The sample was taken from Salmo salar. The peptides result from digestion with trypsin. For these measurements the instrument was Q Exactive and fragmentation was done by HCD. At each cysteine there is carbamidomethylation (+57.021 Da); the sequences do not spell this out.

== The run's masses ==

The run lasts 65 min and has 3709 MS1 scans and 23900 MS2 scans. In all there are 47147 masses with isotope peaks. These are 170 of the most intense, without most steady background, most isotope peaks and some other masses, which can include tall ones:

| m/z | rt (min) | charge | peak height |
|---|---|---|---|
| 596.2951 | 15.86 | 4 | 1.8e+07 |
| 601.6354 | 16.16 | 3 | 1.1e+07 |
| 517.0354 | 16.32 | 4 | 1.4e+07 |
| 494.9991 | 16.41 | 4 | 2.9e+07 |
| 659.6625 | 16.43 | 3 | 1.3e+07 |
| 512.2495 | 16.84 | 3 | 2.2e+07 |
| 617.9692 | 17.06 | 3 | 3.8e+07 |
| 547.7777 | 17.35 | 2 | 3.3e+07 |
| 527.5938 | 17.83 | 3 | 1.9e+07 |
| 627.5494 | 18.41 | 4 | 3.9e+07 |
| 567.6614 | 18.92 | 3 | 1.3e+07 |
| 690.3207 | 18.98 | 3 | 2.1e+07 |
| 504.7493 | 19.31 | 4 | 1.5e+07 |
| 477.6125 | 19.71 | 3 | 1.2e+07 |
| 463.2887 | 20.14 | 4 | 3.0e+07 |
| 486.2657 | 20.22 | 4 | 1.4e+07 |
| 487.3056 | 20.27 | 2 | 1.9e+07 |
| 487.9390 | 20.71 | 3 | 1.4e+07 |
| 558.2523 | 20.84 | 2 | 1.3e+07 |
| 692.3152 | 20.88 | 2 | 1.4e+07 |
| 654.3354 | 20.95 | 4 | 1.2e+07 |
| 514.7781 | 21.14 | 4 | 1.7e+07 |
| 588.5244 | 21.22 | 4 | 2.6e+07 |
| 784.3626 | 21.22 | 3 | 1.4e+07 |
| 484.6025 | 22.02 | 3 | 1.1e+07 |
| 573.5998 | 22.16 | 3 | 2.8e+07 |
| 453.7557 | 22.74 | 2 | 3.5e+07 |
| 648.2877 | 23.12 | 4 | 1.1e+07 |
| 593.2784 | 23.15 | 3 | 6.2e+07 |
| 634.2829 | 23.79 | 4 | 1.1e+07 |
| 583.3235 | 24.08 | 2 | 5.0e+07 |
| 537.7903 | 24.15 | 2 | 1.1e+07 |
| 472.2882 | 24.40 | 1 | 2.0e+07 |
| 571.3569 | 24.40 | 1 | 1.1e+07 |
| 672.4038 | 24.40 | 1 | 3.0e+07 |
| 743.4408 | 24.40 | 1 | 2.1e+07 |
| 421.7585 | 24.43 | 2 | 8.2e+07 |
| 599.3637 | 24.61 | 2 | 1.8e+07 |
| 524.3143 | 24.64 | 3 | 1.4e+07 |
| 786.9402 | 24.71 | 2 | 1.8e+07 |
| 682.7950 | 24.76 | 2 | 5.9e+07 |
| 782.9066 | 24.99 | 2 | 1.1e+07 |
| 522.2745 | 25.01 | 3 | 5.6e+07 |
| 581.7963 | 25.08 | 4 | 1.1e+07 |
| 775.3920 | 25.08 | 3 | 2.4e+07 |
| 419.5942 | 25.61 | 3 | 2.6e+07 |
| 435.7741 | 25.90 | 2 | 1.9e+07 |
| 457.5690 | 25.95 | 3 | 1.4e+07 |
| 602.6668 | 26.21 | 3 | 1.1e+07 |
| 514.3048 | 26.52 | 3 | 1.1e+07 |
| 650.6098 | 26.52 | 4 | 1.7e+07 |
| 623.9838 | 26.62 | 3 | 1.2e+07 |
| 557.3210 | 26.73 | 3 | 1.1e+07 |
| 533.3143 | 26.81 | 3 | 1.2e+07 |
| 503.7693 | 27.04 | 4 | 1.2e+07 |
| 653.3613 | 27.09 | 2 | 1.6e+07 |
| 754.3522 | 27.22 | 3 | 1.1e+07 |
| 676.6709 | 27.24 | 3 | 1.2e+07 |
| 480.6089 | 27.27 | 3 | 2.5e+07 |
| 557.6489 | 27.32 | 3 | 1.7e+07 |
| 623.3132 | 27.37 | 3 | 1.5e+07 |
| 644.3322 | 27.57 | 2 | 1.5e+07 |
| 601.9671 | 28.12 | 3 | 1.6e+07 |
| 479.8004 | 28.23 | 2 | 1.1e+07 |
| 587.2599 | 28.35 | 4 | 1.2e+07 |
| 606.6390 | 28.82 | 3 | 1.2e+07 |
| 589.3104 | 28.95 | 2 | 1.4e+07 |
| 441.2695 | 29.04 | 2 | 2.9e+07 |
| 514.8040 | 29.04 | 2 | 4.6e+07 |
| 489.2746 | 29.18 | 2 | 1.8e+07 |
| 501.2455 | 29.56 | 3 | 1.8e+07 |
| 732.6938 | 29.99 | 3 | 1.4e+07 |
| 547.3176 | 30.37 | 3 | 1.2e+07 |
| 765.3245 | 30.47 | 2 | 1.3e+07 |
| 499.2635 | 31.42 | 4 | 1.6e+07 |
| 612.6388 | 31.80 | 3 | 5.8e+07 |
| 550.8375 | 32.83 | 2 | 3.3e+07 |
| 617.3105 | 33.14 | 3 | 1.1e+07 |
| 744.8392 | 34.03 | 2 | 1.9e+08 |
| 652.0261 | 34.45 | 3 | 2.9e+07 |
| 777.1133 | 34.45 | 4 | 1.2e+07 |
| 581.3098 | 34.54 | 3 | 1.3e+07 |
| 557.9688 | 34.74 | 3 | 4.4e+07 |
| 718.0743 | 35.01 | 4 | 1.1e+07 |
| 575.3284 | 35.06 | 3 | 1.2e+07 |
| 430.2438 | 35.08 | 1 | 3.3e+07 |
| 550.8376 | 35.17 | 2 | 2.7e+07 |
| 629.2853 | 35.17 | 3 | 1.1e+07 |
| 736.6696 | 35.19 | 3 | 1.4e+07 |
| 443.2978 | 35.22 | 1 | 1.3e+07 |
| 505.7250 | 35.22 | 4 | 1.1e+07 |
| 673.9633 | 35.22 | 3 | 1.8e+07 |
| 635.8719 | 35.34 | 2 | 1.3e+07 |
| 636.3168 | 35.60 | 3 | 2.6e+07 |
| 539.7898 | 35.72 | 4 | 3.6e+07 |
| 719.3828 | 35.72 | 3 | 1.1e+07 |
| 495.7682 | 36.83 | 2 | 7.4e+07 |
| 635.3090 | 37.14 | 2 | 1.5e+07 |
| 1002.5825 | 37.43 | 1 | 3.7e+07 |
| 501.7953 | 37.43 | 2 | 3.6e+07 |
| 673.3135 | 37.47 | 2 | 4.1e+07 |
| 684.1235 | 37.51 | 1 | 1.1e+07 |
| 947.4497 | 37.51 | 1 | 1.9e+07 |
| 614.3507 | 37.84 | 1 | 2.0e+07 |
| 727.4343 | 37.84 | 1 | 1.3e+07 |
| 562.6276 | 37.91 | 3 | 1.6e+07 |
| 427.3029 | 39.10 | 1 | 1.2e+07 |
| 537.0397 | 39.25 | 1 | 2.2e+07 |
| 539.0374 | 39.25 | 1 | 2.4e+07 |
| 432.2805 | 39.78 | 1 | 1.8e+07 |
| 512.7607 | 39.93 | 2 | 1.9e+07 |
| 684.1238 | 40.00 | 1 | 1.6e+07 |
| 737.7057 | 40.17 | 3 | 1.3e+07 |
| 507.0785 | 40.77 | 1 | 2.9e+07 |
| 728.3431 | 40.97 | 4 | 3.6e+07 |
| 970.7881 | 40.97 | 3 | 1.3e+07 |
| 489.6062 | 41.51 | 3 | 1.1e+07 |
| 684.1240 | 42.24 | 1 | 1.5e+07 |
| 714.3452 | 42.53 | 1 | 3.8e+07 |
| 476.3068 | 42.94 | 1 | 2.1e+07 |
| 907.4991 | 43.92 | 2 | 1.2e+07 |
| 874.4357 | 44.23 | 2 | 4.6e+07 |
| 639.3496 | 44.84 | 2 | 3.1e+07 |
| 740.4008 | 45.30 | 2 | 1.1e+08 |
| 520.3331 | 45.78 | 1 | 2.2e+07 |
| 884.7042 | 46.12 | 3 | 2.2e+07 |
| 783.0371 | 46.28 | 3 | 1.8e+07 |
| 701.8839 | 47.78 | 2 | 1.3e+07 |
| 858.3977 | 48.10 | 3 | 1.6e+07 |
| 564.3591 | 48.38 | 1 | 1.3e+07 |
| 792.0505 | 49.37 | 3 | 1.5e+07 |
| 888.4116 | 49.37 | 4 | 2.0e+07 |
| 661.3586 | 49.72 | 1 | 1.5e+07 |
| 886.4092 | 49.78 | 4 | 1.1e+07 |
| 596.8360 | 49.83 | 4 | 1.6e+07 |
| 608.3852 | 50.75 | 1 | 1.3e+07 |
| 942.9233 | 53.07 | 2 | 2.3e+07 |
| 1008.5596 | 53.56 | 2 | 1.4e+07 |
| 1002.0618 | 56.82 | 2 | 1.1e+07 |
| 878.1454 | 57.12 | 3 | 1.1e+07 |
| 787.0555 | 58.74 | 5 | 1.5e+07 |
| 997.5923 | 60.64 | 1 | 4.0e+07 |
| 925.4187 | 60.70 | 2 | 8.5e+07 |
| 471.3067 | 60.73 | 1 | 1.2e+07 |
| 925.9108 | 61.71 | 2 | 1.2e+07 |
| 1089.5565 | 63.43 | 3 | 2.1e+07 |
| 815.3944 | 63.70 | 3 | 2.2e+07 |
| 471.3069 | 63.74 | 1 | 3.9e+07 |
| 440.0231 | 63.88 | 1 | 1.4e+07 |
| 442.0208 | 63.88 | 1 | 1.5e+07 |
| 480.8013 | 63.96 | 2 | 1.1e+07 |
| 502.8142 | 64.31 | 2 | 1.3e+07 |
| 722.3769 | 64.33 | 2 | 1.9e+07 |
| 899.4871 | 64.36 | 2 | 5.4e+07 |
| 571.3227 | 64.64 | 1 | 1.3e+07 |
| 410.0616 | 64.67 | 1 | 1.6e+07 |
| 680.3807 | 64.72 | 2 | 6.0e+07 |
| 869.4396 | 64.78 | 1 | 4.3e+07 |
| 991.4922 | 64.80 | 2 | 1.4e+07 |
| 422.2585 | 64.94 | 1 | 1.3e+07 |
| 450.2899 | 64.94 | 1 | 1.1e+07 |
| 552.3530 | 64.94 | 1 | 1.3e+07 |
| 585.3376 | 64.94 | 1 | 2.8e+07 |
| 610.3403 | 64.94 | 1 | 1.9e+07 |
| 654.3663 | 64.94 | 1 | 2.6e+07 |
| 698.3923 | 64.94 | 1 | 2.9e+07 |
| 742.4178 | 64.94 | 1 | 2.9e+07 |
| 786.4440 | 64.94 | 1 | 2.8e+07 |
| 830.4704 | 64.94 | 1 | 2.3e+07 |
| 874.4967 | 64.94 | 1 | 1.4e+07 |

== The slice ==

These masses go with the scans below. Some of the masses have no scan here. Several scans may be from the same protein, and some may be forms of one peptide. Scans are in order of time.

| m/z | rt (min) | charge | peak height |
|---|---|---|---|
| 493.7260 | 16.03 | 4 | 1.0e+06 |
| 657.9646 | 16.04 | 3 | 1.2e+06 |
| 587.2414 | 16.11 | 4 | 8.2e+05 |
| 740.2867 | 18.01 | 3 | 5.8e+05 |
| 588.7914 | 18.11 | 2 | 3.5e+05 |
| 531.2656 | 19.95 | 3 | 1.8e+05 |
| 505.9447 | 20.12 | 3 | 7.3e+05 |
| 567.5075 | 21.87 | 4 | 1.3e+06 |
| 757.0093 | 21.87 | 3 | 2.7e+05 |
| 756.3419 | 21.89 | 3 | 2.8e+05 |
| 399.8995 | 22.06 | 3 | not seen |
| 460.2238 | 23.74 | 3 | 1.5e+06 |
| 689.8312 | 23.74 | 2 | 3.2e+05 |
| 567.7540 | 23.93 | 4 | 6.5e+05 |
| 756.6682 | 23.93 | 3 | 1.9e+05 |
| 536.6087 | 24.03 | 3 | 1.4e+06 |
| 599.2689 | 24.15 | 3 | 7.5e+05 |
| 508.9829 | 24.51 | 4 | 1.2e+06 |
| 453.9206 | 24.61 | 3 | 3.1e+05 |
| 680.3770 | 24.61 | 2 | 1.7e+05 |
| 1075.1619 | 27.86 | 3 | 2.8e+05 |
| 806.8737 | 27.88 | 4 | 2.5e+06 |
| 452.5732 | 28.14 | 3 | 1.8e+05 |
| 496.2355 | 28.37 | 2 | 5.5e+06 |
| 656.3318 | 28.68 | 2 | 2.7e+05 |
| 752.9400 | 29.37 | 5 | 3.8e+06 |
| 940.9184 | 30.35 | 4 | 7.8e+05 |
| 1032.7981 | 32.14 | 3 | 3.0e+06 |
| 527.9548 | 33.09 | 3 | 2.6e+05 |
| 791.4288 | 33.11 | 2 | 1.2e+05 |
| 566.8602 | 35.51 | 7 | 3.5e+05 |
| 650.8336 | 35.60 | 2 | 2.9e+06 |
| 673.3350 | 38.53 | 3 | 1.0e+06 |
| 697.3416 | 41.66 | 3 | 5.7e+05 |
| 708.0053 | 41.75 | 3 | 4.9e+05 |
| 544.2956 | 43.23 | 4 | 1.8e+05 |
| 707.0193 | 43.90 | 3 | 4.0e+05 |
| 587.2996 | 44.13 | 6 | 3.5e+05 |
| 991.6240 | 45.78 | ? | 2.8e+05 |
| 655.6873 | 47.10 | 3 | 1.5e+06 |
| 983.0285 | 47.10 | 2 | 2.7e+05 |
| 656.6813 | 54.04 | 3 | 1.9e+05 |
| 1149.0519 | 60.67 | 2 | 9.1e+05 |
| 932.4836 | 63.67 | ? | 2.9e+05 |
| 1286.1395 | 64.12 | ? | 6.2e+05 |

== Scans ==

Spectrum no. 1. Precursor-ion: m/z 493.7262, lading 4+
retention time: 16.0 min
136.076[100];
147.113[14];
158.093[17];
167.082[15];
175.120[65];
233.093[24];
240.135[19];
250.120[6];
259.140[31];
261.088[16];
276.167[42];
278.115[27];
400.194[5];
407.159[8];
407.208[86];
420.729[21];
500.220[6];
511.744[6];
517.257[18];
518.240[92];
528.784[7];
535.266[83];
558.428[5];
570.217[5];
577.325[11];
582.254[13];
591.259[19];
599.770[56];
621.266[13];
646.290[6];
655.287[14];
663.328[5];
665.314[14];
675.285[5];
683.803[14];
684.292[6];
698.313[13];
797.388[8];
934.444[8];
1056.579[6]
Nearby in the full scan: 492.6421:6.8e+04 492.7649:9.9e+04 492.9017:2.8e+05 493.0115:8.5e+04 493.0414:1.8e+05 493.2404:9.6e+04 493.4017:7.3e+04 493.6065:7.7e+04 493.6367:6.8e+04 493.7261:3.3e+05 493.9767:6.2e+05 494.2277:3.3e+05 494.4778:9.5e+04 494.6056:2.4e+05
Plausible peptides:
1) YNEKYVHSCQGAQMTR, probability 99%
Peak assignments:
136.076,Imm-Y
158.093,y1-NH3
175.120,y1
250.120,a2
259.140,y2-NH3
261.088,b2-NH3
276.167,y2
278.115,b2
407.159,b3
407.208,y3
517.257,y4-H2O
518.240,y4-NH3
535.266,y4
582.254,b9-H2O(2+)
591.259,b9(2+)
655.287,b10(2+)
663.328,y6
675.285,b11-NH3(2+)
683.803,b11(2+)
698.313,b5
797.388,b6
934.444,b7

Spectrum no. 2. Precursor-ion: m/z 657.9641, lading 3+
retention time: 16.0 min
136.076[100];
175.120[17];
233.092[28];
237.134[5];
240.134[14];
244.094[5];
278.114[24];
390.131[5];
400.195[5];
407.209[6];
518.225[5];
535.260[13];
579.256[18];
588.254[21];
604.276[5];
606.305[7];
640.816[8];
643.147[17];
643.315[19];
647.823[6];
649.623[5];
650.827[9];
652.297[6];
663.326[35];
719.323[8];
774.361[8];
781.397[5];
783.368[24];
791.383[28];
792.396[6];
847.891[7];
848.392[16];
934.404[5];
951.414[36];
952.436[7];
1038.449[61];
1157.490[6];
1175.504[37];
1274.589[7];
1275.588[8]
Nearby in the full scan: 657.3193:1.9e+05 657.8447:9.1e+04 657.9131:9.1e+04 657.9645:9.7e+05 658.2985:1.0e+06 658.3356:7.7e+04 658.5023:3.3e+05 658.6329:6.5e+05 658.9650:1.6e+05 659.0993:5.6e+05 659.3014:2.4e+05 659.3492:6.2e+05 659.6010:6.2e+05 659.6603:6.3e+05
Same neutral mass as scan 1, at another charge and at about the same time. Recurring here: that scan's b2, y1, y3 and y6.
Plausible peptides:
1) YNEKYVHSCQGAQMTR, probability 99%
Peak assignments:
136.076,Imm-Y
175.120,y1
237.134,internal-VH
244.094,internal-NE
278.114,b2
390.131,b3-NH3
407.209,y3
518.225,b4-NH3
579.256,y10-H2O(2+)
588.254,y10(2+)
606.305,y5
652.297,parent-NH3(3+)
663.326,y6
719.323,b12(2+)
774.361,y7-NH3
783.368,y13(2+)
791.383,y7
847.891,y14(2+)
951.414,y8
1038.449,y9
1157.490,y10-H2O
1175.504,y10
1274.589,y11
1275.588,y11 isotope

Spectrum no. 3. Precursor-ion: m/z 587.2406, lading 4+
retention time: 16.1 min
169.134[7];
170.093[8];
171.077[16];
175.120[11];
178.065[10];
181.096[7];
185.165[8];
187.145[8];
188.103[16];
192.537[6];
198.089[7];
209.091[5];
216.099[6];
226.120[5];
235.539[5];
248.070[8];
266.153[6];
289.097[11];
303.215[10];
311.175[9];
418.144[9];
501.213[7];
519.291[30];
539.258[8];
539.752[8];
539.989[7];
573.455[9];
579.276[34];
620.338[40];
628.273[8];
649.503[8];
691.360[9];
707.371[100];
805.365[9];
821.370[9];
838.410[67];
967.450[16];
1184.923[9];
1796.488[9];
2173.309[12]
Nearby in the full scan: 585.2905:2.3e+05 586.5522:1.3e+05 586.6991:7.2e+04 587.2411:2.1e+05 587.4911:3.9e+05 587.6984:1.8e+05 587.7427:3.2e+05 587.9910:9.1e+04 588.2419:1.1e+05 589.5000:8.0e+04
Plausible peptides:
1) NTLMHSCSCCQEMSTSERK, probability 90%
Peak assignments:
188.103,a2
198.089,b2-H2O
216.099,b2
248.070,internal-SC
289.097,internal-CQ
303.215,y2
311.175,b3-H2O
418.144,internal-CQE
519.291,y4
539.258,y9-H2O(2+)
539.752,y9-NH3(2+)
579.276,b5-H2O
620.338,y5
628.273,y10(2+)
707.371,y6
838.410,y7
967.450,y8

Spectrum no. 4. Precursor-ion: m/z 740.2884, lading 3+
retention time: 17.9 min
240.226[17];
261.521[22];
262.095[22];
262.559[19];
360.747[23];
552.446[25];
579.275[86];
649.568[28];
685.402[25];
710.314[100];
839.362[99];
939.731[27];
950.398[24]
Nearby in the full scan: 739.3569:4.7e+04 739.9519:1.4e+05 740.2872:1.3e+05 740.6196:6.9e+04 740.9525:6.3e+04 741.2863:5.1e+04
Plausible peptides:
1) NTLMHSCSCCQEMSTSER as its M+1 isotope, probability 60%
Peak assignments:
579.275,y5
710.314,y6
839.362,y7
950.398,y8-NH3

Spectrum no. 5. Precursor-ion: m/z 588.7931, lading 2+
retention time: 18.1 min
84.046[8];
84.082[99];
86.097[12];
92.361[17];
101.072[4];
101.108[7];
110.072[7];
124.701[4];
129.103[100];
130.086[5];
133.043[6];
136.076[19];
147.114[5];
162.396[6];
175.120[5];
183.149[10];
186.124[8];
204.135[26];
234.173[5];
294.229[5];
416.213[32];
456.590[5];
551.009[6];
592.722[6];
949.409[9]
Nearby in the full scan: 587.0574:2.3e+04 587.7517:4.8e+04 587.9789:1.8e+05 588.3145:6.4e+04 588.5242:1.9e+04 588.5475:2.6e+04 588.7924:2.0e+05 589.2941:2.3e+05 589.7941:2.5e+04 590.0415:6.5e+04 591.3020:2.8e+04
Plausible peptides:
1) KVEMLCPDGK, probability 90%
Peak assignments:
84.046,Imm-E-H2O
84.082,Imm-K-NH3
86.097,Imm-L/I
101.108,a1
129.103,y1-H2O
130.086,y1-NH3
133.043,Imm-C(cam)
147.114,y1
186.124,y2-H2O
204.135,y2
416.213,y4
949.409,y8

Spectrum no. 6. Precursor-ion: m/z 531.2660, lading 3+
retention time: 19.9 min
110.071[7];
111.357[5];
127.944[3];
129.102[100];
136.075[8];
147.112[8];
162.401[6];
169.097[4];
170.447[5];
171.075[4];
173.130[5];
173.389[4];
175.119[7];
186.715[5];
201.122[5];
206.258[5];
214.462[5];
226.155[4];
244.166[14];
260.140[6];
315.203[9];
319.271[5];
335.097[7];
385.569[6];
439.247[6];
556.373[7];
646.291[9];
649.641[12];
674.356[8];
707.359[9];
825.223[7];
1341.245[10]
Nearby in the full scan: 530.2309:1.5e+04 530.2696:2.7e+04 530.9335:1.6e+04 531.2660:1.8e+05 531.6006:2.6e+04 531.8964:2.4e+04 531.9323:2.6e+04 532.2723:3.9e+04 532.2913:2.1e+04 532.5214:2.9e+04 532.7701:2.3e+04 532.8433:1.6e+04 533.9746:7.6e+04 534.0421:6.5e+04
Plausible peptides:
1) MKGDVDMSGDLKAPK, probability 90%
Peak assignments:
129.102,y1-H2O
147.112,y1
226.155,y2-H2O
244.166,y2
260.140,b2
315.203,y3
556.373,y5
646.291,b6

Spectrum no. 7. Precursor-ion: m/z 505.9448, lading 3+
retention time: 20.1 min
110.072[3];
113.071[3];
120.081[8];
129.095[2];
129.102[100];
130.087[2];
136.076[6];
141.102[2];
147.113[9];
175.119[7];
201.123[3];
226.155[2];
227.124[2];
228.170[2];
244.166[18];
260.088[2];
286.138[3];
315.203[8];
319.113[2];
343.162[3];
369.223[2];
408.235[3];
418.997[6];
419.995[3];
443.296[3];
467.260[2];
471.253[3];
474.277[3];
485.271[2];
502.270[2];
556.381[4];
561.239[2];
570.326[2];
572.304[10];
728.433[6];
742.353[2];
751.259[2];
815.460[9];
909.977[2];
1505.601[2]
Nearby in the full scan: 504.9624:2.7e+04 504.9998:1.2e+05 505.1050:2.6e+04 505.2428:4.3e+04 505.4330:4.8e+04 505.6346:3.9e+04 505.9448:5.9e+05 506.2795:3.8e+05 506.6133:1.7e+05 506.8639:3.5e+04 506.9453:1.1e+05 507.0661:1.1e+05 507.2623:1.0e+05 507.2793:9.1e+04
Plausible peptides:
1) VKGDLGMSGDLKAPK, probability 99%
Peak assignments:
129.102,y1-H2O
130.087,y1-NH3
147.113,y1
226.155,y2-H2O
228.170,b2
244.166,y2
260.088,internal-SGD
286.138,internal-GDL
315.203,y3
343.162,internal-GDLG
408.235,y8(2+)
443.296,y4
502.270,y10(2+)
556.381,y5
570.326,b6
728.433,y7
815.460,y8

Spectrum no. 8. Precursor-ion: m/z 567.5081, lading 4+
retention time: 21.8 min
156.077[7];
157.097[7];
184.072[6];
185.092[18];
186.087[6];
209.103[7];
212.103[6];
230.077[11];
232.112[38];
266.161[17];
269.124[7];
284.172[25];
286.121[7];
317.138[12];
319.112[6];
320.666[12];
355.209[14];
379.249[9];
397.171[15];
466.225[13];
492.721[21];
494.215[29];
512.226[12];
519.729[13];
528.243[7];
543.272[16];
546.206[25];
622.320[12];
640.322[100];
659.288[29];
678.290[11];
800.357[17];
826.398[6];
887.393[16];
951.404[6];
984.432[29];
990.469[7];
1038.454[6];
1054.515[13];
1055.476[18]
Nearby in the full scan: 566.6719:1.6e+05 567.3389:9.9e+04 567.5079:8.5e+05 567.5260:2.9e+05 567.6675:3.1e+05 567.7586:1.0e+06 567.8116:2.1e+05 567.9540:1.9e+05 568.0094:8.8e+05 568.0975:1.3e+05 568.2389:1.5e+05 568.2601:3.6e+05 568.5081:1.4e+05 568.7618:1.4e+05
Plausible peptides:
1) NDCRLPNGQIDPSCPGMAHK, probability 99%
Peak assignments:
157.097,internal-PS-CO
185.092,internal-PS
186.087,internal-GQ
209.103,internal-AH
212.103,internal-PN
230.077,b2
266.161,y2-H2O
269.124,internal-PNG
284.172,y2
286.121,internal-PGM
317.138,internal-CR
320.666,y6(2+)
355.209,y3
492.721,y9(2+)
494.215,internal-PGMAH
519.729,b9-NH3(2+)
528.243,b9(2+)
543.272,y5
546.206,b4
640.322,y6
659.288,b5
800.357,y7
887.393,y8
984.432,y9
1038.454,b9-NH3
1055.476,b9

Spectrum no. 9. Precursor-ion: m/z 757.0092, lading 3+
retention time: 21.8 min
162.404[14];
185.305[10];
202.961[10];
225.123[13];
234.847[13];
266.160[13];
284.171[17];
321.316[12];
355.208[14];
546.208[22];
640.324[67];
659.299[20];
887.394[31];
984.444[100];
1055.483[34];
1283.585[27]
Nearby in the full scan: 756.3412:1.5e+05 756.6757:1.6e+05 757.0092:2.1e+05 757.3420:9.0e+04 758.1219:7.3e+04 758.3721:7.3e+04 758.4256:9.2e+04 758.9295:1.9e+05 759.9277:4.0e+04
Plausible peptides:
1) NDCRLPNGQIDPSCPGMAHK as its M+2 isotope, probability 90%
Peak assignments:
284.171,y2
355.208,y3
546.208,b4
640.324,y6
659.299,b5
887.394,y8
984.444,y9
1055.483,b9
1283.585,b11

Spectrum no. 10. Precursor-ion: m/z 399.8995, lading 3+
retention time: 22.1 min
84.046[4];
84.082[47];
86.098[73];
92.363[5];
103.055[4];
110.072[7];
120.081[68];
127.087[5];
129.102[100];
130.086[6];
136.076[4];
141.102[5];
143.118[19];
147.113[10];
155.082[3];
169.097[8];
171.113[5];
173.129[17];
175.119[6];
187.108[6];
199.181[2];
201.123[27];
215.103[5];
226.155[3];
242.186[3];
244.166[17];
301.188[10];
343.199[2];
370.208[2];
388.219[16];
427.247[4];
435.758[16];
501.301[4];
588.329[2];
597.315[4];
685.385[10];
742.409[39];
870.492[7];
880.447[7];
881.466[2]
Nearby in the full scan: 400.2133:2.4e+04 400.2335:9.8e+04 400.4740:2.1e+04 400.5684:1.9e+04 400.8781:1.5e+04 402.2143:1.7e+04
Plausible peptides:
1) VDIKGPSISGPK, probability 99%
Peak assignments:
84.082,Imm-K-NH3
86.098,Imm-L/I
129.102,y1-H2O
130.086,y1-NH3
147.113,y1
187.108,a2
215.103,b2
226.155,y2-H2O
244.166,y2
301.188,y3
343.199,y7(2+)
370.208,y4-H2O
388.219,y4
427.247,y9-NH3(2+)
435.758,y9(2+)
501.301,y5
588.329,y6
685.385,y7
742.409,y8
870.492,y9

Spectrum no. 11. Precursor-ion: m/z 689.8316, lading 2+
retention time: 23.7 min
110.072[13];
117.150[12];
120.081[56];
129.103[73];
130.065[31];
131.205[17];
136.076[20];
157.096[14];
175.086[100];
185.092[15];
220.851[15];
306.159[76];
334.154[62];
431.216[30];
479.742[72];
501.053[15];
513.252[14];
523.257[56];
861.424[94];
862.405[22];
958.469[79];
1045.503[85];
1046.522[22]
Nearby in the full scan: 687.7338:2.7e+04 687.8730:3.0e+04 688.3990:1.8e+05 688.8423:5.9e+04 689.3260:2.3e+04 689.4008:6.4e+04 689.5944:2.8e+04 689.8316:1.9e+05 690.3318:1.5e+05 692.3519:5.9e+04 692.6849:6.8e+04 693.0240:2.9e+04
Plausible peptides:
1) FWSPPSDRCVK, probability 90%
Peak assignments:
120.081,Imm-F
129.103,y1-H2O
157.096,internal-SP-CO
185.092,internal-SP
306.159,a2
334.154,b2
431.216,y7(2+)
479.742,y8(2+)
523.257,y9(2+)
861.424,y7
958.469,y8
1045.503,y9

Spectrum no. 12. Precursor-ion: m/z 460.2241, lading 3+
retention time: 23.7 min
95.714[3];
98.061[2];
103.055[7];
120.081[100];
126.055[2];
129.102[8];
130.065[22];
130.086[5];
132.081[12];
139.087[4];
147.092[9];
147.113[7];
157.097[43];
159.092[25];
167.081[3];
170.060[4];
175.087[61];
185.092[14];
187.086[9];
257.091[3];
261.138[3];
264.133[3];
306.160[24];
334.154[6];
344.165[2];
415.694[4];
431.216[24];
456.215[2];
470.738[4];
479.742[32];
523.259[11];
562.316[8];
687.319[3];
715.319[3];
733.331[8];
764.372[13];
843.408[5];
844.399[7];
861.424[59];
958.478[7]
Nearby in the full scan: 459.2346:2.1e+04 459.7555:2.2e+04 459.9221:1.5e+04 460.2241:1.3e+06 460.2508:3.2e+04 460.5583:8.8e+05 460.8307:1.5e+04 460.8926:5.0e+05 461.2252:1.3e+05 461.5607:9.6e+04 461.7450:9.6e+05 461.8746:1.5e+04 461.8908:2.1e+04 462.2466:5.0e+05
Same neutral mass as scan 11, in a different charge state and at about the same time. Shared peaks include that scan's b2, y7, y7(2+), y8, y8(2+) and y9(2+).
Plausible peptides:
1) FWSPPSDRCVK, probability 99%
Peak assignments:
120.081,Imm-F
129.102,y1-H2O
130.086,y1-NH3
147.113,y1
157.097,internal-SP-CO
159.092,Imm-W
167.081,internal-SP-H2O
185.092,internal-SP
306.160,a2
334.154,b2
431.216,y7(2+)
470.738,y8-H2O(2+)
479.742,y8(2+)
523.259,y9(2+)
562.316,y4
715.319,internal-PSDRCV
764.372,y6
843.408,y7-H2O
844.399,y7-NH3
861.424,y7
958.478,y8

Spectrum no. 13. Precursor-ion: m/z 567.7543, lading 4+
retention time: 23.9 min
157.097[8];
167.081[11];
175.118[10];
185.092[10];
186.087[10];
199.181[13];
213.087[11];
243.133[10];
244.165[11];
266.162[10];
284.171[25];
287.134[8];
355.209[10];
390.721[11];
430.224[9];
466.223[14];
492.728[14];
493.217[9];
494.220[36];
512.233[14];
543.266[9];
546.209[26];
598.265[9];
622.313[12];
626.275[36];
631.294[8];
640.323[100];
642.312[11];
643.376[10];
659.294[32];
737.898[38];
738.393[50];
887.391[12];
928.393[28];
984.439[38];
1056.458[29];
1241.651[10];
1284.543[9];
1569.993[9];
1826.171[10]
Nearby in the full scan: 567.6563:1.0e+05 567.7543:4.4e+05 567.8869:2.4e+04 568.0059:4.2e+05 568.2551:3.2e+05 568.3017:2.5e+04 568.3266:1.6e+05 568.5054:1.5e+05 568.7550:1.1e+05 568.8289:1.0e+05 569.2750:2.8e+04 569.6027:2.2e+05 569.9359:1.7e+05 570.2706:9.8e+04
Relative to scan 8, this peptide measures about 0.98 Da heavier. The peaks in common include scan 8's b5, y2, y3, y5, y6, y8, y9 and y9(2+). Moved by the same mass: scan 8's b9 to 1056.458.
Plausible peptides:
1) NDCRLPN[+0.9840]GQIDPSCPGMAHK, probability 95%
Peak assignments:
157.097,internal-PS-CO
167.081,internal-PS-H2O
185.092,internal-PS
186.087,internal-GQ
213.087,internal-PN[+0.9840]
266.162,y2-H2O
284.171,y2
355.209,y3
430.224,internal-CRL
492.728,y9(2+)
494.220,internal-PGMAH
543.266,y5
546.209,b4
598.265,y11-NH3(2+)
626.275,internal-PN[+0.9840]GQID
631.294,a5
640.323,y6
659.294,b5
887.391,y8
928.393,b8
984.439,y9
1056.458,b9

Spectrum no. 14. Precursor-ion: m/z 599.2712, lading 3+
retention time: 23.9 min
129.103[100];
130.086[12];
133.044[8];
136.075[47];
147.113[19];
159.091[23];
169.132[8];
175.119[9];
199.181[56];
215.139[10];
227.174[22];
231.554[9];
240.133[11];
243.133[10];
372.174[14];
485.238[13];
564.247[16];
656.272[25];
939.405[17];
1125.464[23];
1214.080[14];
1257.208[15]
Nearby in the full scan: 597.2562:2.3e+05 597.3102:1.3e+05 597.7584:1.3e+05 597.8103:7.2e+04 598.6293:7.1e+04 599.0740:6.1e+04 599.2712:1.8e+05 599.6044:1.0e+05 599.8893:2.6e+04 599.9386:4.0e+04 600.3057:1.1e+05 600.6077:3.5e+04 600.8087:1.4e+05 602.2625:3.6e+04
Plausible peptides:
1) ILEEWGESCKGCAEK, probability 90%
Peak assignments:
129.103,y1-H2O
130.086,y1-NH3
133.044,Imm-C(cam)
147.113,y1
159.091,Imm-W
199.181,a2
215.139,internal-LE-CO
227.174,b2
243.133,internal-LE
372.174,internal-LEE
564.247,y5
656.272,y11(2+)
939.405,y8
1125.464,y10

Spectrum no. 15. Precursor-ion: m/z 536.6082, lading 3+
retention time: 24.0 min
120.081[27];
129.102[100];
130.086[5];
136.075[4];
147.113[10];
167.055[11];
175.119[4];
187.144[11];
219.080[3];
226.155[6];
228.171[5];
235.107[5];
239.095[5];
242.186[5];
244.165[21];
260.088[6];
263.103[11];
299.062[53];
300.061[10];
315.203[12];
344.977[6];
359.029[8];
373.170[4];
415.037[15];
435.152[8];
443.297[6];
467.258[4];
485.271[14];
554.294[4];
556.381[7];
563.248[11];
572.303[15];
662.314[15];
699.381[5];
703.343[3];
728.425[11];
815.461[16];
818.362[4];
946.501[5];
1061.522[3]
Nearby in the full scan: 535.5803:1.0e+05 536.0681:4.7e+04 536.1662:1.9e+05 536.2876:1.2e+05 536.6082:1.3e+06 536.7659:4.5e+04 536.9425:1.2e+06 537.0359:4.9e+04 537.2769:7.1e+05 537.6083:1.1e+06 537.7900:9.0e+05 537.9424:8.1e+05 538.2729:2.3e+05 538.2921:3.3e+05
Plausible peptides:
1) VKGDFDMSGDLKAPK, probability 99%
Peak assignments:
120.081,Imm-F
129.102,y1-H2O
130.086,y1-NH3
147.113,y1
226.155,y2-H2O
228.171,b2
244.165,y2
260.088,internal-SGD
315.203,y3
373.170,internal-SGDL
435.152,internal-GDFD
443.297,y4
556.381,y5
662.314,b6
728.425,y7
815.461,y8
946.501,y9
1061.522,y10

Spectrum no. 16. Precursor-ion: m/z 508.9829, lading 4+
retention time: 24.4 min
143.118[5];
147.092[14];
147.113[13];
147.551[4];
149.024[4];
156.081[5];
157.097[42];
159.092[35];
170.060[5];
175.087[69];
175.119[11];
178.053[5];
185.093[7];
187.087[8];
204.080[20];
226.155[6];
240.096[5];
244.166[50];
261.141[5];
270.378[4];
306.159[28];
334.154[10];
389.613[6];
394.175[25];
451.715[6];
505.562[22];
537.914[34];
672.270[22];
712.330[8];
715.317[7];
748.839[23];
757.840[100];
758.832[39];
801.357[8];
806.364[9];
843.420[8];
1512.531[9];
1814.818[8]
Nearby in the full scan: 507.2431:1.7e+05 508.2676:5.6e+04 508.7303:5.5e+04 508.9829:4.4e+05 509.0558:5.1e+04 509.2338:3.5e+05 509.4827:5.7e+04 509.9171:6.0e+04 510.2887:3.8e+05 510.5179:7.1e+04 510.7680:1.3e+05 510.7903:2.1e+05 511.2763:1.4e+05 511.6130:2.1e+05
Plausible peptides:
1) FWSPPSDRCVKYDCSK as its M+1 isotope, probability 90%
Peak assignments:
147.113,y1
157.097,internal-SP-CO
159.092,Imm-W
185.093,internal-SP
306.159,a2
334.154,b2
394.175,y3
505.562,y12(3+)
537.914,y13(3+)
672.270,y5
715.317,internal-PSDRCV
748.839,y12-H2O(2+)
757.840,y12(2+)
806.364,y13(2+)

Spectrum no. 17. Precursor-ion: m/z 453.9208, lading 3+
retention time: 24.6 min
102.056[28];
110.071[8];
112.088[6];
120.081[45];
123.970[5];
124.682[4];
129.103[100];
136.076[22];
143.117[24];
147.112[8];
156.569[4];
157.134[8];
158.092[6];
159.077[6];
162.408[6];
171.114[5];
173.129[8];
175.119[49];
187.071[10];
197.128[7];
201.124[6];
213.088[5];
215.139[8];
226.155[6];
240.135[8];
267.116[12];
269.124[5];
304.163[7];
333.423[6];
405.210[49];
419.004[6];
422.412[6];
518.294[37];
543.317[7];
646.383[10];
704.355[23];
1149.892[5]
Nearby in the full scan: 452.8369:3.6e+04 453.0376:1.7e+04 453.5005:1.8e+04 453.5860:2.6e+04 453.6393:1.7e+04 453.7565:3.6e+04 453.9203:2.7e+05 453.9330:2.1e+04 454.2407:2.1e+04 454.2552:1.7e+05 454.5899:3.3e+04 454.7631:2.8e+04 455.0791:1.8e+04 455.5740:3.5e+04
Plausible peptides:
1) LAKETLGELTER, probability 99%
Peak assignments:
102.056,Imm-E
112.088,Imm-R-NH3
157.134,a2
158.092,y1-NH3
175.119,y1
304.163,y2
405.210,y3
518.294,y4
543.317,b5
704.355,y6

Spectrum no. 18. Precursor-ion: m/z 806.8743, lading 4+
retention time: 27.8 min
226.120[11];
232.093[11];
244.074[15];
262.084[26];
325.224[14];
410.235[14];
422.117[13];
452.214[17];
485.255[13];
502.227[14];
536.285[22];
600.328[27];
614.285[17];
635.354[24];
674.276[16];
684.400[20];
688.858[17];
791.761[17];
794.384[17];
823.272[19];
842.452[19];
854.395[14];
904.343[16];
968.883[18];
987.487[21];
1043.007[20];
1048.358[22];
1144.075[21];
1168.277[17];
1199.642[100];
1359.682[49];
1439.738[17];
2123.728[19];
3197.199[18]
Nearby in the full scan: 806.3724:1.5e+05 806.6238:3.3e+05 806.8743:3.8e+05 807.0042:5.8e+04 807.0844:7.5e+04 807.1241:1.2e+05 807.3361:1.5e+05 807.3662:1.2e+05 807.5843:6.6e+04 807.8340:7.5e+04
Plausible peptides:
1) CTCNADTLSVQCEPVKCPPQEIVTCKK as its M+2 isotope, probability 90%
Peak assignments:
226.120,internal-PQ
244.074,b2-H2O
262.084,b2
325.224,internal-PVK
422.117,b3
452.214,internal-PPQE
485.255,internal-PVKC
536.285,y4
600.328,y10(2+)
635.354,y5
823.272,b7
842.452,y14(2+)
1144.075,y19(2+)
1199.642,y10
1359.682,y11

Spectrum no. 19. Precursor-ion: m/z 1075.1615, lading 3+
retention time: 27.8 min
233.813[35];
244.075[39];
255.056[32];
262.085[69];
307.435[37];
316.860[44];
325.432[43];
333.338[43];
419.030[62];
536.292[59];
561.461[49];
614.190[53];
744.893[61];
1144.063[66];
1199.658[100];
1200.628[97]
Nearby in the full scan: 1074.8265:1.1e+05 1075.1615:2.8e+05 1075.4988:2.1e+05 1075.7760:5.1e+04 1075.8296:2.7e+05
Plausible peptides:
1) CTCNADTLSVQCEPVKCPPQEIVTCKK as its M+1 isotope, probability 60%
Peak assignments:
244.075,b2-H2O
262.085,b2
536.292,y4
1144.063,y19(2+)
1199.658,y10
1200.628,y20(2+)

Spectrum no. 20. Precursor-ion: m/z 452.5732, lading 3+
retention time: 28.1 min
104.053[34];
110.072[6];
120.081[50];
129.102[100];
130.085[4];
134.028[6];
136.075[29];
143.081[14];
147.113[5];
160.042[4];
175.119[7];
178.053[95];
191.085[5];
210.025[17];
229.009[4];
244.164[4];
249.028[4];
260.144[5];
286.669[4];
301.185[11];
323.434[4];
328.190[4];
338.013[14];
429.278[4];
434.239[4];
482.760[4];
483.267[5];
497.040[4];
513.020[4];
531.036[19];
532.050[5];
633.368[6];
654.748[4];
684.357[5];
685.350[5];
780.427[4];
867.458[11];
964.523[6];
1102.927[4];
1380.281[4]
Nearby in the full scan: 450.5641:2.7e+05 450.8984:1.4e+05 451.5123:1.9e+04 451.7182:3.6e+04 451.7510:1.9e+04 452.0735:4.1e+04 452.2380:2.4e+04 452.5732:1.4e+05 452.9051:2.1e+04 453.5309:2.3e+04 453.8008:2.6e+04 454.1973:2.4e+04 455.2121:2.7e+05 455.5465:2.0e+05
Plausible peptides:
1) MKMPSFGFKGPK as its M+1 isotope, probability 99%
Peak assignments:
104.053,Imm-M
120.081,Imm-F
129.102,y1-H2O
130.085,y1-NH3
147.113,y1
244.164,y2
260.144,b2
301.185,y3
429.278,y4
434.239,y8(2+)
482.760,y9(2+)
633.368,y6
780.427,y7
867.458,y8
964.523,y9

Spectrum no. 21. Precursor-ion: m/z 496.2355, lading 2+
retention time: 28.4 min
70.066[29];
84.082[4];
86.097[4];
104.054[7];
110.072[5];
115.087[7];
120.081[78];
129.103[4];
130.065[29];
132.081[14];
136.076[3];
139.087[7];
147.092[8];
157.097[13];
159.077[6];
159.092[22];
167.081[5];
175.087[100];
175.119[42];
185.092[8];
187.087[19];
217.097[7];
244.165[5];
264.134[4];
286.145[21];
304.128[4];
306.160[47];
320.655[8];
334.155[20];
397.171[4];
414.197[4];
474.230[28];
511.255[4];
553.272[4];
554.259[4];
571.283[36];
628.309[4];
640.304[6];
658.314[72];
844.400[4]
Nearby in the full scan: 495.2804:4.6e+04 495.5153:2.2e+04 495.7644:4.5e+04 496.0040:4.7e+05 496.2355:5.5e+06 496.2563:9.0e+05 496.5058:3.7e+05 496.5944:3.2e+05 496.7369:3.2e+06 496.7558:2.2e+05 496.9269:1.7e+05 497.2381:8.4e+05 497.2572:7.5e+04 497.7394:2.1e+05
Against scan 11, this peptide measures about 387.19 Da lighter. Recurring here: scan 11's b2. Moved by the same mass, divided by the ion's charge: scan 11's y7 to 474.230 (y4 here), y8 to 571.283 (y5 here), y8(2+) to 286.145 (y5(2+) here), y9 to 658.314 (y6 here).
Plausible peptides:
1) FWSPPSDR, probability 99%
Peak assignments:
70.066,Imm-P
120.081,Imm-F
157.097,internal-SP-CO
159.092,Imm-W
167.081,internal-SP-H2O
175.119,y1
185.092,internal-SP
286.145,y5(2+)
306.160,a2
320.655,y6-H2O(2+)
334.155,b2
397.171,internal-PPSD
474.230,y4
553.272,y5-H2O
554.259,y5-NH3
571.283,y5
640.304,y6-H2O
658.314,y6
844.400,y7

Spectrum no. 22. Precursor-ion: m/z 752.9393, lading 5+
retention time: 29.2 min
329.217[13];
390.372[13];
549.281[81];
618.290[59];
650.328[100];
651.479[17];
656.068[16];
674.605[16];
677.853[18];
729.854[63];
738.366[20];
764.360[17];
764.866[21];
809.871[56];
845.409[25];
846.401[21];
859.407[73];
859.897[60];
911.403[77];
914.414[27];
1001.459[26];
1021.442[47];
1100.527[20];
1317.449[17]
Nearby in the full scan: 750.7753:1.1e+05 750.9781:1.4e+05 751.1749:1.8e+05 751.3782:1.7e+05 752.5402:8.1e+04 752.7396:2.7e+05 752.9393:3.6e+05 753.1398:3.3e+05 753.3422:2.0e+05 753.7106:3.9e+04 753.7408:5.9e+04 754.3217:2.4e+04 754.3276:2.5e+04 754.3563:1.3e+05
Plausible peptides:
1) SKLECPVFRPEDCVPGTEKTDANGCCTTCTLR as its M+2 isotope, probability 90%
Peak assignments:
329.217,b3
549.281,y4
618.290,b5
650.328,y5
729.854,b12(2+)
809.871,b13(2+)
859.407,b14(2+)
911.403,y7
1021.442,y18(2+)

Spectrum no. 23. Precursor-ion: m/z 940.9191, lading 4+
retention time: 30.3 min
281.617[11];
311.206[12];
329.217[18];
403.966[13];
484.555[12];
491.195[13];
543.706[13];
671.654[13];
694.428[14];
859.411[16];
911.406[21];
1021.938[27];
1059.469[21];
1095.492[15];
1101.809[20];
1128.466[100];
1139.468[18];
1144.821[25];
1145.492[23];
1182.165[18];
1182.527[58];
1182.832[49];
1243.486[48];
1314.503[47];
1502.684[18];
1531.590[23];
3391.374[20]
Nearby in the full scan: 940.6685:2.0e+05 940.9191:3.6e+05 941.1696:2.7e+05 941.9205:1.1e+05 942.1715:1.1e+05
Plausible peptides:
1) SKLECPVFRPEDCVPGTEKTDAN[+0.9840]GCCTTCTLR as its M+1 isotope, probability 60%
Peak assignments:
311.206,b3-H2O
329.217,b3
859.411,b14(2+)
911.406,y7
1021.938,y18(2+)
1128.466,y9
1182.165,y30(3+)
1243.486,y10
1314.503,y11

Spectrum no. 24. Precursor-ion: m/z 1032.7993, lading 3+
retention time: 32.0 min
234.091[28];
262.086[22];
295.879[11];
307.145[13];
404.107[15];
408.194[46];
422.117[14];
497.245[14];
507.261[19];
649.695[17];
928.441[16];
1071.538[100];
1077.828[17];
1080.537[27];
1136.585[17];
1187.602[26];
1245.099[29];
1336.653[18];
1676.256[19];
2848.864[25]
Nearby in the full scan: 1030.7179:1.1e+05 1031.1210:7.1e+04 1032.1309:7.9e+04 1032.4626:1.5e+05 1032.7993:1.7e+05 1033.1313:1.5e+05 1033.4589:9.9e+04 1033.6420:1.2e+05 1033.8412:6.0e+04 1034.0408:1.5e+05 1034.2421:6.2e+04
Plausible peptides:
1) CTCNADTLSVQCEPVKCPPQEIVTCK as its M+2 isotope, probability 60%
Peak assignments:
234.091,a2
262.086,b2
307.145,y2
404.107,b3-H2O
408.194,y3
422.117,b3
507.261,y4
1071.538,y9

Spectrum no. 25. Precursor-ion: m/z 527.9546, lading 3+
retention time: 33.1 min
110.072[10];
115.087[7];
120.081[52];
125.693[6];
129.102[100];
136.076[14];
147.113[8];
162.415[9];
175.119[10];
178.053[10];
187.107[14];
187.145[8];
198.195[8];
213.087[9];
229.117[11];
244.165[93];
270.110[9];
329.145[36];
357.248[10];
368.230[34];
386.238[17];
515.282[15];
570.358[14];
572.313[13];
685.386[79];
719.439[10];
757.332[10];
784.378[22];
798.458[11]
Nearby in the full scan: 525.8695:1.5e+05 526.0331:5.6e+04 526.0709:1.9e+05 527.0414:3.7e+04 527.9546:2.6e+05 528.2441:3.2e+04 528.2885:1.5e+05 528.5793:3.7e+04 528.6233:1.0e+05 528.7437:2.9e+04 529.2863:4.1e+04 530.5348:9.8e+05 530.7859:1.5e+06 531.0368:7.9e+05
Plausible peptides:
1) GSKLEGPDIDVNLPK, probability 99%
Peak assignments:
129.102,y1-H2O
147.113,y1
213.087,internal-PD
229.117,internal-DI
244.165,y2
329.145,internal-DVN
357.248,y3
368.230,b4-H2O
386.238,b4
515.282,b5
570.358,y5
685.386,y6
784.378,b8
798.458,y7

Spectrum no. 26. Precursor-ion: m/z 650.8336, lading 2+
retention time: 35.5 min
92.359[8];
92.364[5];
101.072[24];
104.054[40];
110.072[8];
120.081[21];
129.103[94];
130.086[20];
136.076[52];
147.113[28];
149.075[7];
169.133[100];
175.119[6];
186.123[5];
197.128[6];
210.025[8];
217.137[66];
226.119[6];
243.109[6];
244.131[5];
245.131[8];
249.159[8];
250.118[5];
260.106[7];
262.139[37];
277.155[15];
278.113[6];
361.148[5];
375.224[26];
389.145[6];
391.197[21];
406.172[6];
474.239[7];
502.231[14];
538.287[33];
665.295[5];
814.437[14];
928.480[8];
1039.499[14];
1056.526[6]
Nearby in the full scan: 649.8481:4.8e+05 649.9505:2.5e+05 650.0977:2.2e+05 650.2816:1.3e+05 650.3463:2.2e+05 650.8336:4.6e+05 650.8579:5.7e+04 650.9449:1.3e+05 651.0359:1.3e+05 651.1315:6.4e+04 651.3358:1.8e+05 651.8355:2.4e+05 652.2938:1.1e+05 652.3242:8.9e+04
Plausible peptides:
1) IMQNYIYIDK, probability 99%
Peak assignments:
101.072,Imm-Q
104.054,Imm-M
129.103,y1-H2O
130.086,y1-NH3
136.076,Imm-Y
147.113,y1
217.137,a2
243.109,internal-QN
244.131,y2-H2O
245.131,b2
249.159,internal-YI-CO
250.118,internal-NY-CO
260.106,internal-MQ
262.139,y2
277.155,internal-YI
278.113,internal-NY
375.224,y3
391.197,internal-NYI
406.172,internal-QNY
538.287,y4
814.437,y6
928.480,y7
1039.499,y8-NH3
1056.526,y8

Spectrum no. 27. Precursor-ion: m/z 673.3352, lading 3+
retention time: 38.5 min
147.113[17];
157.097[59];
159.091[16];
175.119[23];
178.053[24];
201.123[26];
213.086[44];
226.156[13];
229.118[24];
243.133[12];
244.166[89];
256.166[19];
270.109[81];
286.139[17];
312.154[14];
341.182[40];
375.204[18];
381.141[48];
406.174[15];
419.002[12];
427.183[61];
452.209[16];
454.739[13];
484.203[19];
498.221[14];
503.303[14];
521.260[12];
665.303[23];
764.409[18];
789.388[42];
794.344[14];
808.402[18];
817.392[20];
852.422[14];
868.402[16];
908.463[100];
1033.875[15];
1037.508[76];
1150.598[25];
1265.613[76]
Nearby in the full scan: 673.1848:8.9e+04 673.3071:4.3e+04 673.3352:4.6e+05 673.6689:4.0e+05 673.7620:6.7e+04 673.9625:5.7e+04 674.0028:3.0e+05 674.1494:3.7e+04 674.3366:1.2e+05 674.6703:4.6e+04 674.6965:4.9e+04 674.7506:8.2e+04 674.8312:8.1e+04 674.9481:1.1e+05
Plausible peptides:
1) VGVEGPDVDIEGSGGFKMPK, probability 99%
Peak assignments:
147.113,y1
157.097,b2
201.123,internal-VE-CO
213.086,internal-PD
226.156,y2-H2O
229.118,internal-VE
243.133,internal-IE
244.166,y2
256.166,b3
270.109,internal-GPD
286.139,internal-GVE
312.154,internal-PDV
375.204,y3
427.183,internal-PDVD
454.739,y9(2+)
503.303,y4
764.409,y7
808.402,y16-H2O(2+)
817.392,y16(2+)
868.402,b9
908.463,y9
1037.508,y10
1150.598,y11
1265.613,y12

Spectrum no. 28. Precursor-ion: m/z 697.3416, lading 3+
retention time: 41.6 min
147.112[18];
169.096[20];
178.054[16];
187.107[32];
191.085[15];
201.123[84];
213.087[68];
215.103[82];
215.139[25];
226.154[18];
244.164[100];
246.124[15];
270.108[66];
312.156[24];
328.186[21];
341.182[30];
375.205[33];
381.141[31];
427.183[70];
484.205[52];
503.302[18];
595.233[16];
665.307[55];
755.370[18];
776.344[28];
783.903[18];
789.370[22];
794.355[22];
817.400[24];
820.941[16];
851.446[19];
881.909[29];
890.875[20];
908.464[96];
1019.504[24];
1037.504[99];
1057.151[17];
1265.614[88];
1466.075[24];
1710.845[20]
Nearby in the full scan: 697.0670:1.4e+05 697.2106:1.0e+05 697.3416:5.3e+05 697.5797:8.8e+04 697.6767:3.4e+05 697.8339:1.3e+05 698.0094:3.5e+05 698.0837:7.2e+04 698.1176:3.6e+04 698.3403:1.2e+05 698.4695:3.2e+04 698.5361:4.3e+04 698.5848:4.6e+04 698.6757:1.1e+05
Plausible peptides:
1) VDIEGPDVDIEGSGGFKMPK, probability 99%
Peak assignments:
147.112,y1
187.107,a2
213.087,internal-PD
215.103,b2
226.154,y2-H2O
244.164,y2
270.108,internal-GPD
312.156,internal-PDV
328.186,b3
375.205,y3
427.183,internal-PDVD
503.302,y4
817.400,y16(2+)
851.446,y8
881.909,y17(2+)
908.464,y9
1019.504,y10-H2O
1037.504,y10
1265.614,y12

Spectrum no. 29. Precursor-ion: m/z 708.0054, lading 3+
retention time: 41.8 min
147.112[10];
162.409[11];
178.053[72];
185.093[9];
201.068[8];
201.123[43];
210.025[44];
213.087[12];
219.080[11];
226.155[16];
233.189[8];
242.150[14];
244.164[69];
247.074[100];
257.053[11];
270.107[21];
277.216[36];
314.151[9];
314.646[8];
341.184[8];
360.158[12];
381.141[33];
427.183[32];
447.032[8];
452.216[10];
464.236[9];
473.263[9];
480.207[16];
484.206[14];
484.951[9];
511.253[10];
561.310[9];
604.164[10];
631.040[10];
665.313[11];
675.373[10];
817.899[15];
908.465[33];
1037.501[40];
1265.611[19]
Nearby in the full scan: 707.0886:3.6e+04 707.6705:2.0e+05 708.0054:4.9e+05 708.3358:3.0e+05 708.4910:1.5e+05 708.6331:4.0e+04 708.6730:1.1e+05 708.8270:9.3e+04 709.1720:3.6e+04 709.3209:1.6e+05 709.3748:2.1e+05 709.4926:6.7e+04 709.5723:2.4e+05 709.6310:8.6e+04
Plausible peptides:
1) MDIQGPDVDIEGSGGFKMPK as its M+1 isotope, probability 90%
Peak assignments:
147.112,y1
219.080,a2
226.155,y2-H2O
244.164,y2
247.074,b2
270.107,internal-GPD
360.158,b3
427.183,internal-PDVD
908.465,y9
1037.501,y10
1265.611,y12

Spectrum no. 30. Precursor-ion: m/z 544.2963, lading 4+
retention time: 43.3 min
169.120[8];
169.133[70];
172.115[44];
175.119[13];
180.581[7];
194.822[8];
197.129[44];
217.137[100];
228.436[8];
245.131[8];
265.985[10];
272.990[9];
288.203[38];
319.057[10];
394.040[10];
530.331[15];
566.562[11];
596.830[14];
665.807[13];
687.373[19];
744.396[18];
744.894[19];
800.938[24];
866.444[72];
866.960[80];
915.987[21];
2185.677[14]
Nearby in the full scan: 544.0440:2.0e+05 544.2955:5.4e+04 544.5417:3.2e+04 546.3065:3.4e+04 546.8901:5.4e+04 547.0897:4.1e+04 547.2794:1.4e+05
Plausible peptides:
1) MLPVMLDKLRTDNDLELR as its M+2 isotope, probability 90%
Peak assignments:
169.133,internal-PV-CO
175.119,y1
197.129,internal-PV
217.137,a2
245.131,b2
288.203,y2
530.331,y4
744.396,y12(2+)
744.894,y12(2+) isotope
800.938,y13(2+)
866.444,y14(2+)
915.987,y15(2+)

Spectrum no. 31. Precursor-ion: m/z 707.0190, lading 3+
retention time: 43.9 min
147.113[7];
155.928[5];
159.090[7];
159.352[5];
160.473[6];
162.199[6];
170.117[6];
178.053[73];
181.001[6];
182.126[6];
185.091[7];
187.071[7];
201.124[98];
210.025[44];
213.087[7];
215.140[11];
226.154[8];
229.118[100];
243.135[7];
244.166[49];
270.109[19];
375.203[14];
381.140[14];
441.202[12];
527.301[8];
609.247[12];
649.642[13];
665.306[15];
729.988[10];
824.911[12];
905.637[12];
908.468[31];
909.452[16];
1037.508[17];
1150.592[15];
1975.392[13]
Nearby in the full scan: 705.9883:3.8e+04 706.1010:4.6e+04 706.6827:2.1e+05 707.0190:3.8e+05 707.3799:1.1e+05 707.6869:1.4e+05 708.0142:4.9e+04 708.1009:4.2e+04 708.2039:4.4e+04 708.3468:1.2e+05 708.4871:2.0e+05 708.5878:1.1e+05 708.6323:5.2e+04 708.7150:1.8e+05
Plausible peptides:
1) VEIEGPDLDIEGSGGFKMPK as its M+1 isotope, probability 90%
Peak assignments:
147.113,y1
185.091,internal-PD-CO
187.071,internal-EG
201.124,a2
213.087,internal-PD
215.140,internal-EI-CO
226.154,y2-H2O
229.118,b2
243.135,internal-EI
244.166,y2
270.109,internal-GPD
375.203,y3
908.468,y9
1037.508,y10
1150.592,y11

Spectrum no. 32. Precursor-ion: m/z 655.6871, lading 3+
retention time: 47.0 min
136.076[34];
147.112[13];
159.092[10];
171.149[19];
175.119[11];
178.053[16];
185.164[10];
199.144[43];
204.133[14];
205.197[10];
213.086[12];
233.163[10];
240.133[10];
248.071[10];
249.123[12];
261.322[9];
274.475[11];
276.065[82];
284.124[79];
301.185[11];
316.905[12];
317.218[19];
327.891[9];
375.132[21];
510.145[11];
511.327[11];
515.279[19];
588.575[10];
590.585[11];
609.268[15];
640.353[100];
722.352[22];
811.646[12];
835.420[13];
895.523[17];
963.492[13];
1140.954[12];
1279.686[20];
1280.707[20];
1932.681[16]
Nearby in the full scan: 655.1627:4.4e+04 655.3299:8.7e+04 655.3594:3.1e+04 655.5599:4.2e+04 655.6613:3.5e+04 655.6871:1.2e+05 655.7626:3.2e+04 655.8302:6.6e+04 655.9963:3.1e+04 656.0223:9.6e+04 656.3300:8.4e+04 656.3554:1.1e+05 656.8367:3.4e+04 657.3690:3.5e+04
Plausible peptides:
1) DCVVVLPDATSHIIQLGK, probability 90%
Peak assignments:
147.112,y1
204.133,y2
248.071,a2
276.065,b2
284.124,internal-PDA
317.218,y3
375.132,b3
640.353,y12(2+)
895.523,y8
1279.686,y12

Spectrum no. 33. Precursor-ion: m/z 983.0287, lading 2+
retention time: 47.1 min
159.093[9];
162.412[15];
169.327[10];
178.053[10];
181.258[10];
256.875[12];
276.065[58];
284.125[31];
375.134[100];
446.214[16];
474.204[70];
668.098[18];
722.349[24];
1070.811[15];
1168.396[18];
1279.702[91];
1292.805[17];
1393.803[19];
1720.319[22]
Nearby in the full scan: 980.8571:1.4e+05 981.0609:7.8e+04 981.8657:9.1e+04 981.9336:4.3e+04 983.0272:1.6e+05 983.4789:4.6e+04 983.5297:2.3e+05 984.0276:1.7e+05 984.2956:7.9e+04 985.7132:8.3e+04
Same neutral mass as scan 32, in a different charge state and at about the same time. The peaks in common include scan 32's b2, b3 and y12.
Plausible peptides:
1) DCVVVLPDATSHIIQLGK, probability 60%
Peak assignments:
276.065,b2
284.125,internal-PDA
375.134,b3
474.204,b4
1279.702,y12

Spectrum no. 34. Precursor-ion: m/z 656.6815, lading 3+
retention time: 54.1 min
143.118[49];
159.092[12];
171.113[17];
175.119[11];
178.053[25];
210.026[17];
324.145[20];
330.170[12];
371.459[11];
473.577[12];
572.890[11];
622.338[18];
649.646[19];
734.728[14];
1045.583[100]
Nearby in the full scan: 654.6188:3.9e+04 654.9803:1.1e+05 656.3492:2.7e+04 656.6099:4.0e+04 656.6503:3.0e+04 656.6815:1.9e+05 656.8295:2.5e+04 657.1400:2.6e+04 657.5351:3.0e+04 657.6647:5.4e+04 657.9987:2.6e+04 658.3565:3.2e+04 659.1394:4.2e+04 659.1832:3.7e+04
Plausible peptides:
1) GLEWLWHPQVVGLYNR as its M+1 isotope, probability 90%
Peak assignments:
143.118,a2
159.092,Imm-W
171.113,b2
175.119,y1
324.145,internal-WH
622.338,y5
1045.583,y9

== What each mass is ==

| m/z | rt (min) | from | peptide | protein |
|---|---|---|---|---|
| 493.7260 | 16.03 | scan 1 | YNEKYVHSCQGAQMTR | a variant or close relative of Mucin-5AC-like (A0ABM3E984) |
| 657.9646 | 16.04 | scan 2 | YNEKYVHSCQGAQMTR | a variant or close relative of Mucin-5AC-like (A0ABM3E984) |
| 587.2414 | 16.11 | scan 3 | NTLMHSCSCCQEMSTSERK | Mucin-5AC-like (A0ABM3E984) |
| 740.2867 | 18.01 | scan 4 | NTLMHSCSCCQEMSTSER as its M+1 isotope (uncertain) | Mucin-5AC-like (A0ABM3E984), if the peptide is right |
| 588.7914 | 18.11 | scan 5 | KVEMLCPDGK | Mucin-5AC-like (A0ABM3E984) |
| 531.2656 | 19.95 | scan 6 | MKGDVDMSGDLKAPK | ahnak |
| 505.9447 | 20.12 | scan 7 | VKGDLGMSGDLKAPK | a variant or close relative of ahnak |
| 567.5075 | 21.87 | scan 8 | NDCRLPNGQIDPSCPGMAHK | a variant or close relative of Mucin-5AC-like (A0ABM3E984) |
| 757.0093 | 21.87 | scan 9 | NDCRLPNGQIDPSCPGMAHK as its M+2 isotope | a variant or close relative of Mucin-5AC-like (A0ABM3E984) |
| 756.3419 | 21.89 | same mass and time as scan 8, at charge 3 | NDCRLPNGQIDPSCPGMAHK | a variant or close relative of Mucin-5AC-like (A0ABM3E984) |
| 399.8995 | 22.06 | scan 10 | VDIKGPSISGPK | ahnak |
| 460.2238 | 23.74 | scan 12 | FWSPPSDRCVK | Mucin-5AC-like (A0ABM3E984) |
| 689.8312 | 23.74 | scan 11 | FWSPPSDRCVK | Mucin-5AC-like (A0ABM3E984) |
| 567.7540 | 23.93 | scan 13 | NDCRLPN[+0.9840]GQIDPSCPGMAHK | a variant or close relative of Mucin-5AC-like (A0ABM3E984) |
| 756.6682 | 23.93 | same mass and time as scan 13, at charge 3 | NDCRLPN[+0.9840]GQIDPSCPGMAHK | a variant or close relative of Mucin-5AC-like (A0ABM3E984) |
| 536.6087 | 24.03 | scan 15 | VKGDFDMSGDLKAPK | ahnak |
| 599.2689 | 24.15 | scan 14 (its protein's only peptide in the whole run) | ILEEWGESCKGCAEK | ARMET (rests on one peptide) |
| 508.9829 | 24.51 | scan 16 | FWSPPSDRCVKYDCSK as its M+1 isotope | Mucin-5AC-like (A0ABM3E984) |
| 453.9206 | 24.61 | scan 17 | LAKETLGELTER | Plakophilin-3 isoform X1 (A0A1S3KSG0) |
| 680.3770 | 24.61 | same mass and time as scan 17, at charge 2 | LAKETLGELTER | Plakophilin-3 isoform X1 (A0A1S3KSG0) |
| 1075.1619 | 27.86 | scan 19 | CTCNADTLSVQCEPVKCPPQEIVTCKK as its M+1 isotope (uncertain) | a variant or close relative of Mucin-5AC-like (A0ABM3E984), if the peptide is right |
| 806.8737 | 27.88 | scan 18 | CTCNADTLSVQCEPVKCPPQEIVTCKK as its M+2 isotope | a variant or close relative of Mucin-5AC-like (A0ABM3E984) |
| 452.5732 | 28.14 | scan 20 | MKMPSFGFKGPK as its M+1 isotope | ahnak |
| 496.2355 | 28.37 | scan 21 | FWSPPSDR | Mucin-5AC-like (A0ABM3E984) |
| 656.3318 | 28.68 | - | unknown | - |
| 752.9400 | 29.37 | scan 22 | SKLECPVFRPEDCVPGTEKTDANGCCTTCTLR as its M+2 isotope | a variant or close relative of Mucin-5AC-like (A0ABM3E984) |
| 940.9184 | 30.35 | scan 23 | SKLECPVFRPEDCVPGTEKTDAN[+0.9840]GCCTTCTLR as its M+1 isotope (uncertain) | a variant or close relative of Mucin-5AC-like (A0ABM3E984), if the peptide is right |
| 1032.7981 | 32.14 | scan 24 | CTCNADTLSVQCEPVKCPPQEIVTCK as its M+2 isotope (uncertain) | a variant or close relative of Mucin-5AC-like (A0ABM3E984), if the peptide is right |
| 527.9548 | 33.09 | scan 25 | GSKLEGPDIDVNLPK | a variant or close relative of ahnak |
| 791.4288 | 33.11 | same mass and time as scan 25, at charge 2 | GSKLEGPDIDVNLPK | a variant or close relative of ahnak |
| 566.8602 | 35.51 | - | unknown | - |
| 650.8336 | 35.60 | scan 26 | IMQNYIYIDK | Mucin-5AC-like (A0ABM3E984) |
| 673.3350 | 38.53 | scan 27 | VGVEGPDVDIEGSGGFKMPK | a variant or close relative of ahnak |
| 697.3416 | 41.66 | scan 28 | VDIEGPDVDIEGSGGFKMPK | ahnak |
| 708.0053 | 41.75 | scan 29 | MDIQGPDVDIEGSGGFKMPK as its M+1 isotope | ahnak |
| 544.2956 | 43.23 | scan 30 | MLPVMLDKLRTDNDLELR as its M+2 isotope | Plakophilin-3 isoform X1 (A0A1S3KSG0) |
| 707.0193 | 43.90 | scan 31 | VEIEGPDLDIEGSGGFKMPK as its M+1 isotope | ahnak |
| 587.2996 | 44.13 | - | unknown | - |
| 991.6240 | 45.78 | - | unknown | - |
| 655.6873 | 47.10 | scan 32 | DCVVVLPDATSHIIQLGK | Mucin-5AC-like (A0ABM3E984) |
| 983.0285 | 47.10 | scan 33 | DCVVVLPDATSHIIQLGK (uncertain) | Mucin-5AC-like (A0ABM3E984), if the peptide is right |
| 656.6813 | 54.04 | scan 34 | GLEWLWHPQVVGLYNR as its M+1 isotope | a variant or close relative of Plakophilin-3 isoform X1 (A0A1S3KSG0) |
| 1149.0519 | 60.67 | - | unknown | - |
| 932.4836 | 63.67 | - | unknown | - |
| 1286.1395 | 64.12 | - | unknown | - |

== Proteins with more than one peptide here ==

- Scans 1, 2, 3, 5, 8, 9, 11, 12, 13, 16, 18, 21, 22, 26 and 32: 11 peptides of Mucin-5AC-like (LOC106598357, A0ABM3E984) or of its close relatives. Scans 4, 19, 23, 24 and 33 may belong here too.
- Scans 6, 7, 10, 15, 20, 25, 27, 28, 29 and 31: 10 peptides of LOW QUALITY PROTEIN: neuroblast differentiation-associated protein AHNAK (ahnak, A0ABM3FA94) or of its close relatives.
- Scans 17, 30 and 34: 3 peptides of Plakophilin-3 isoform X1 (LOC106561813, A0A1S3KSG0) or of its close relatives.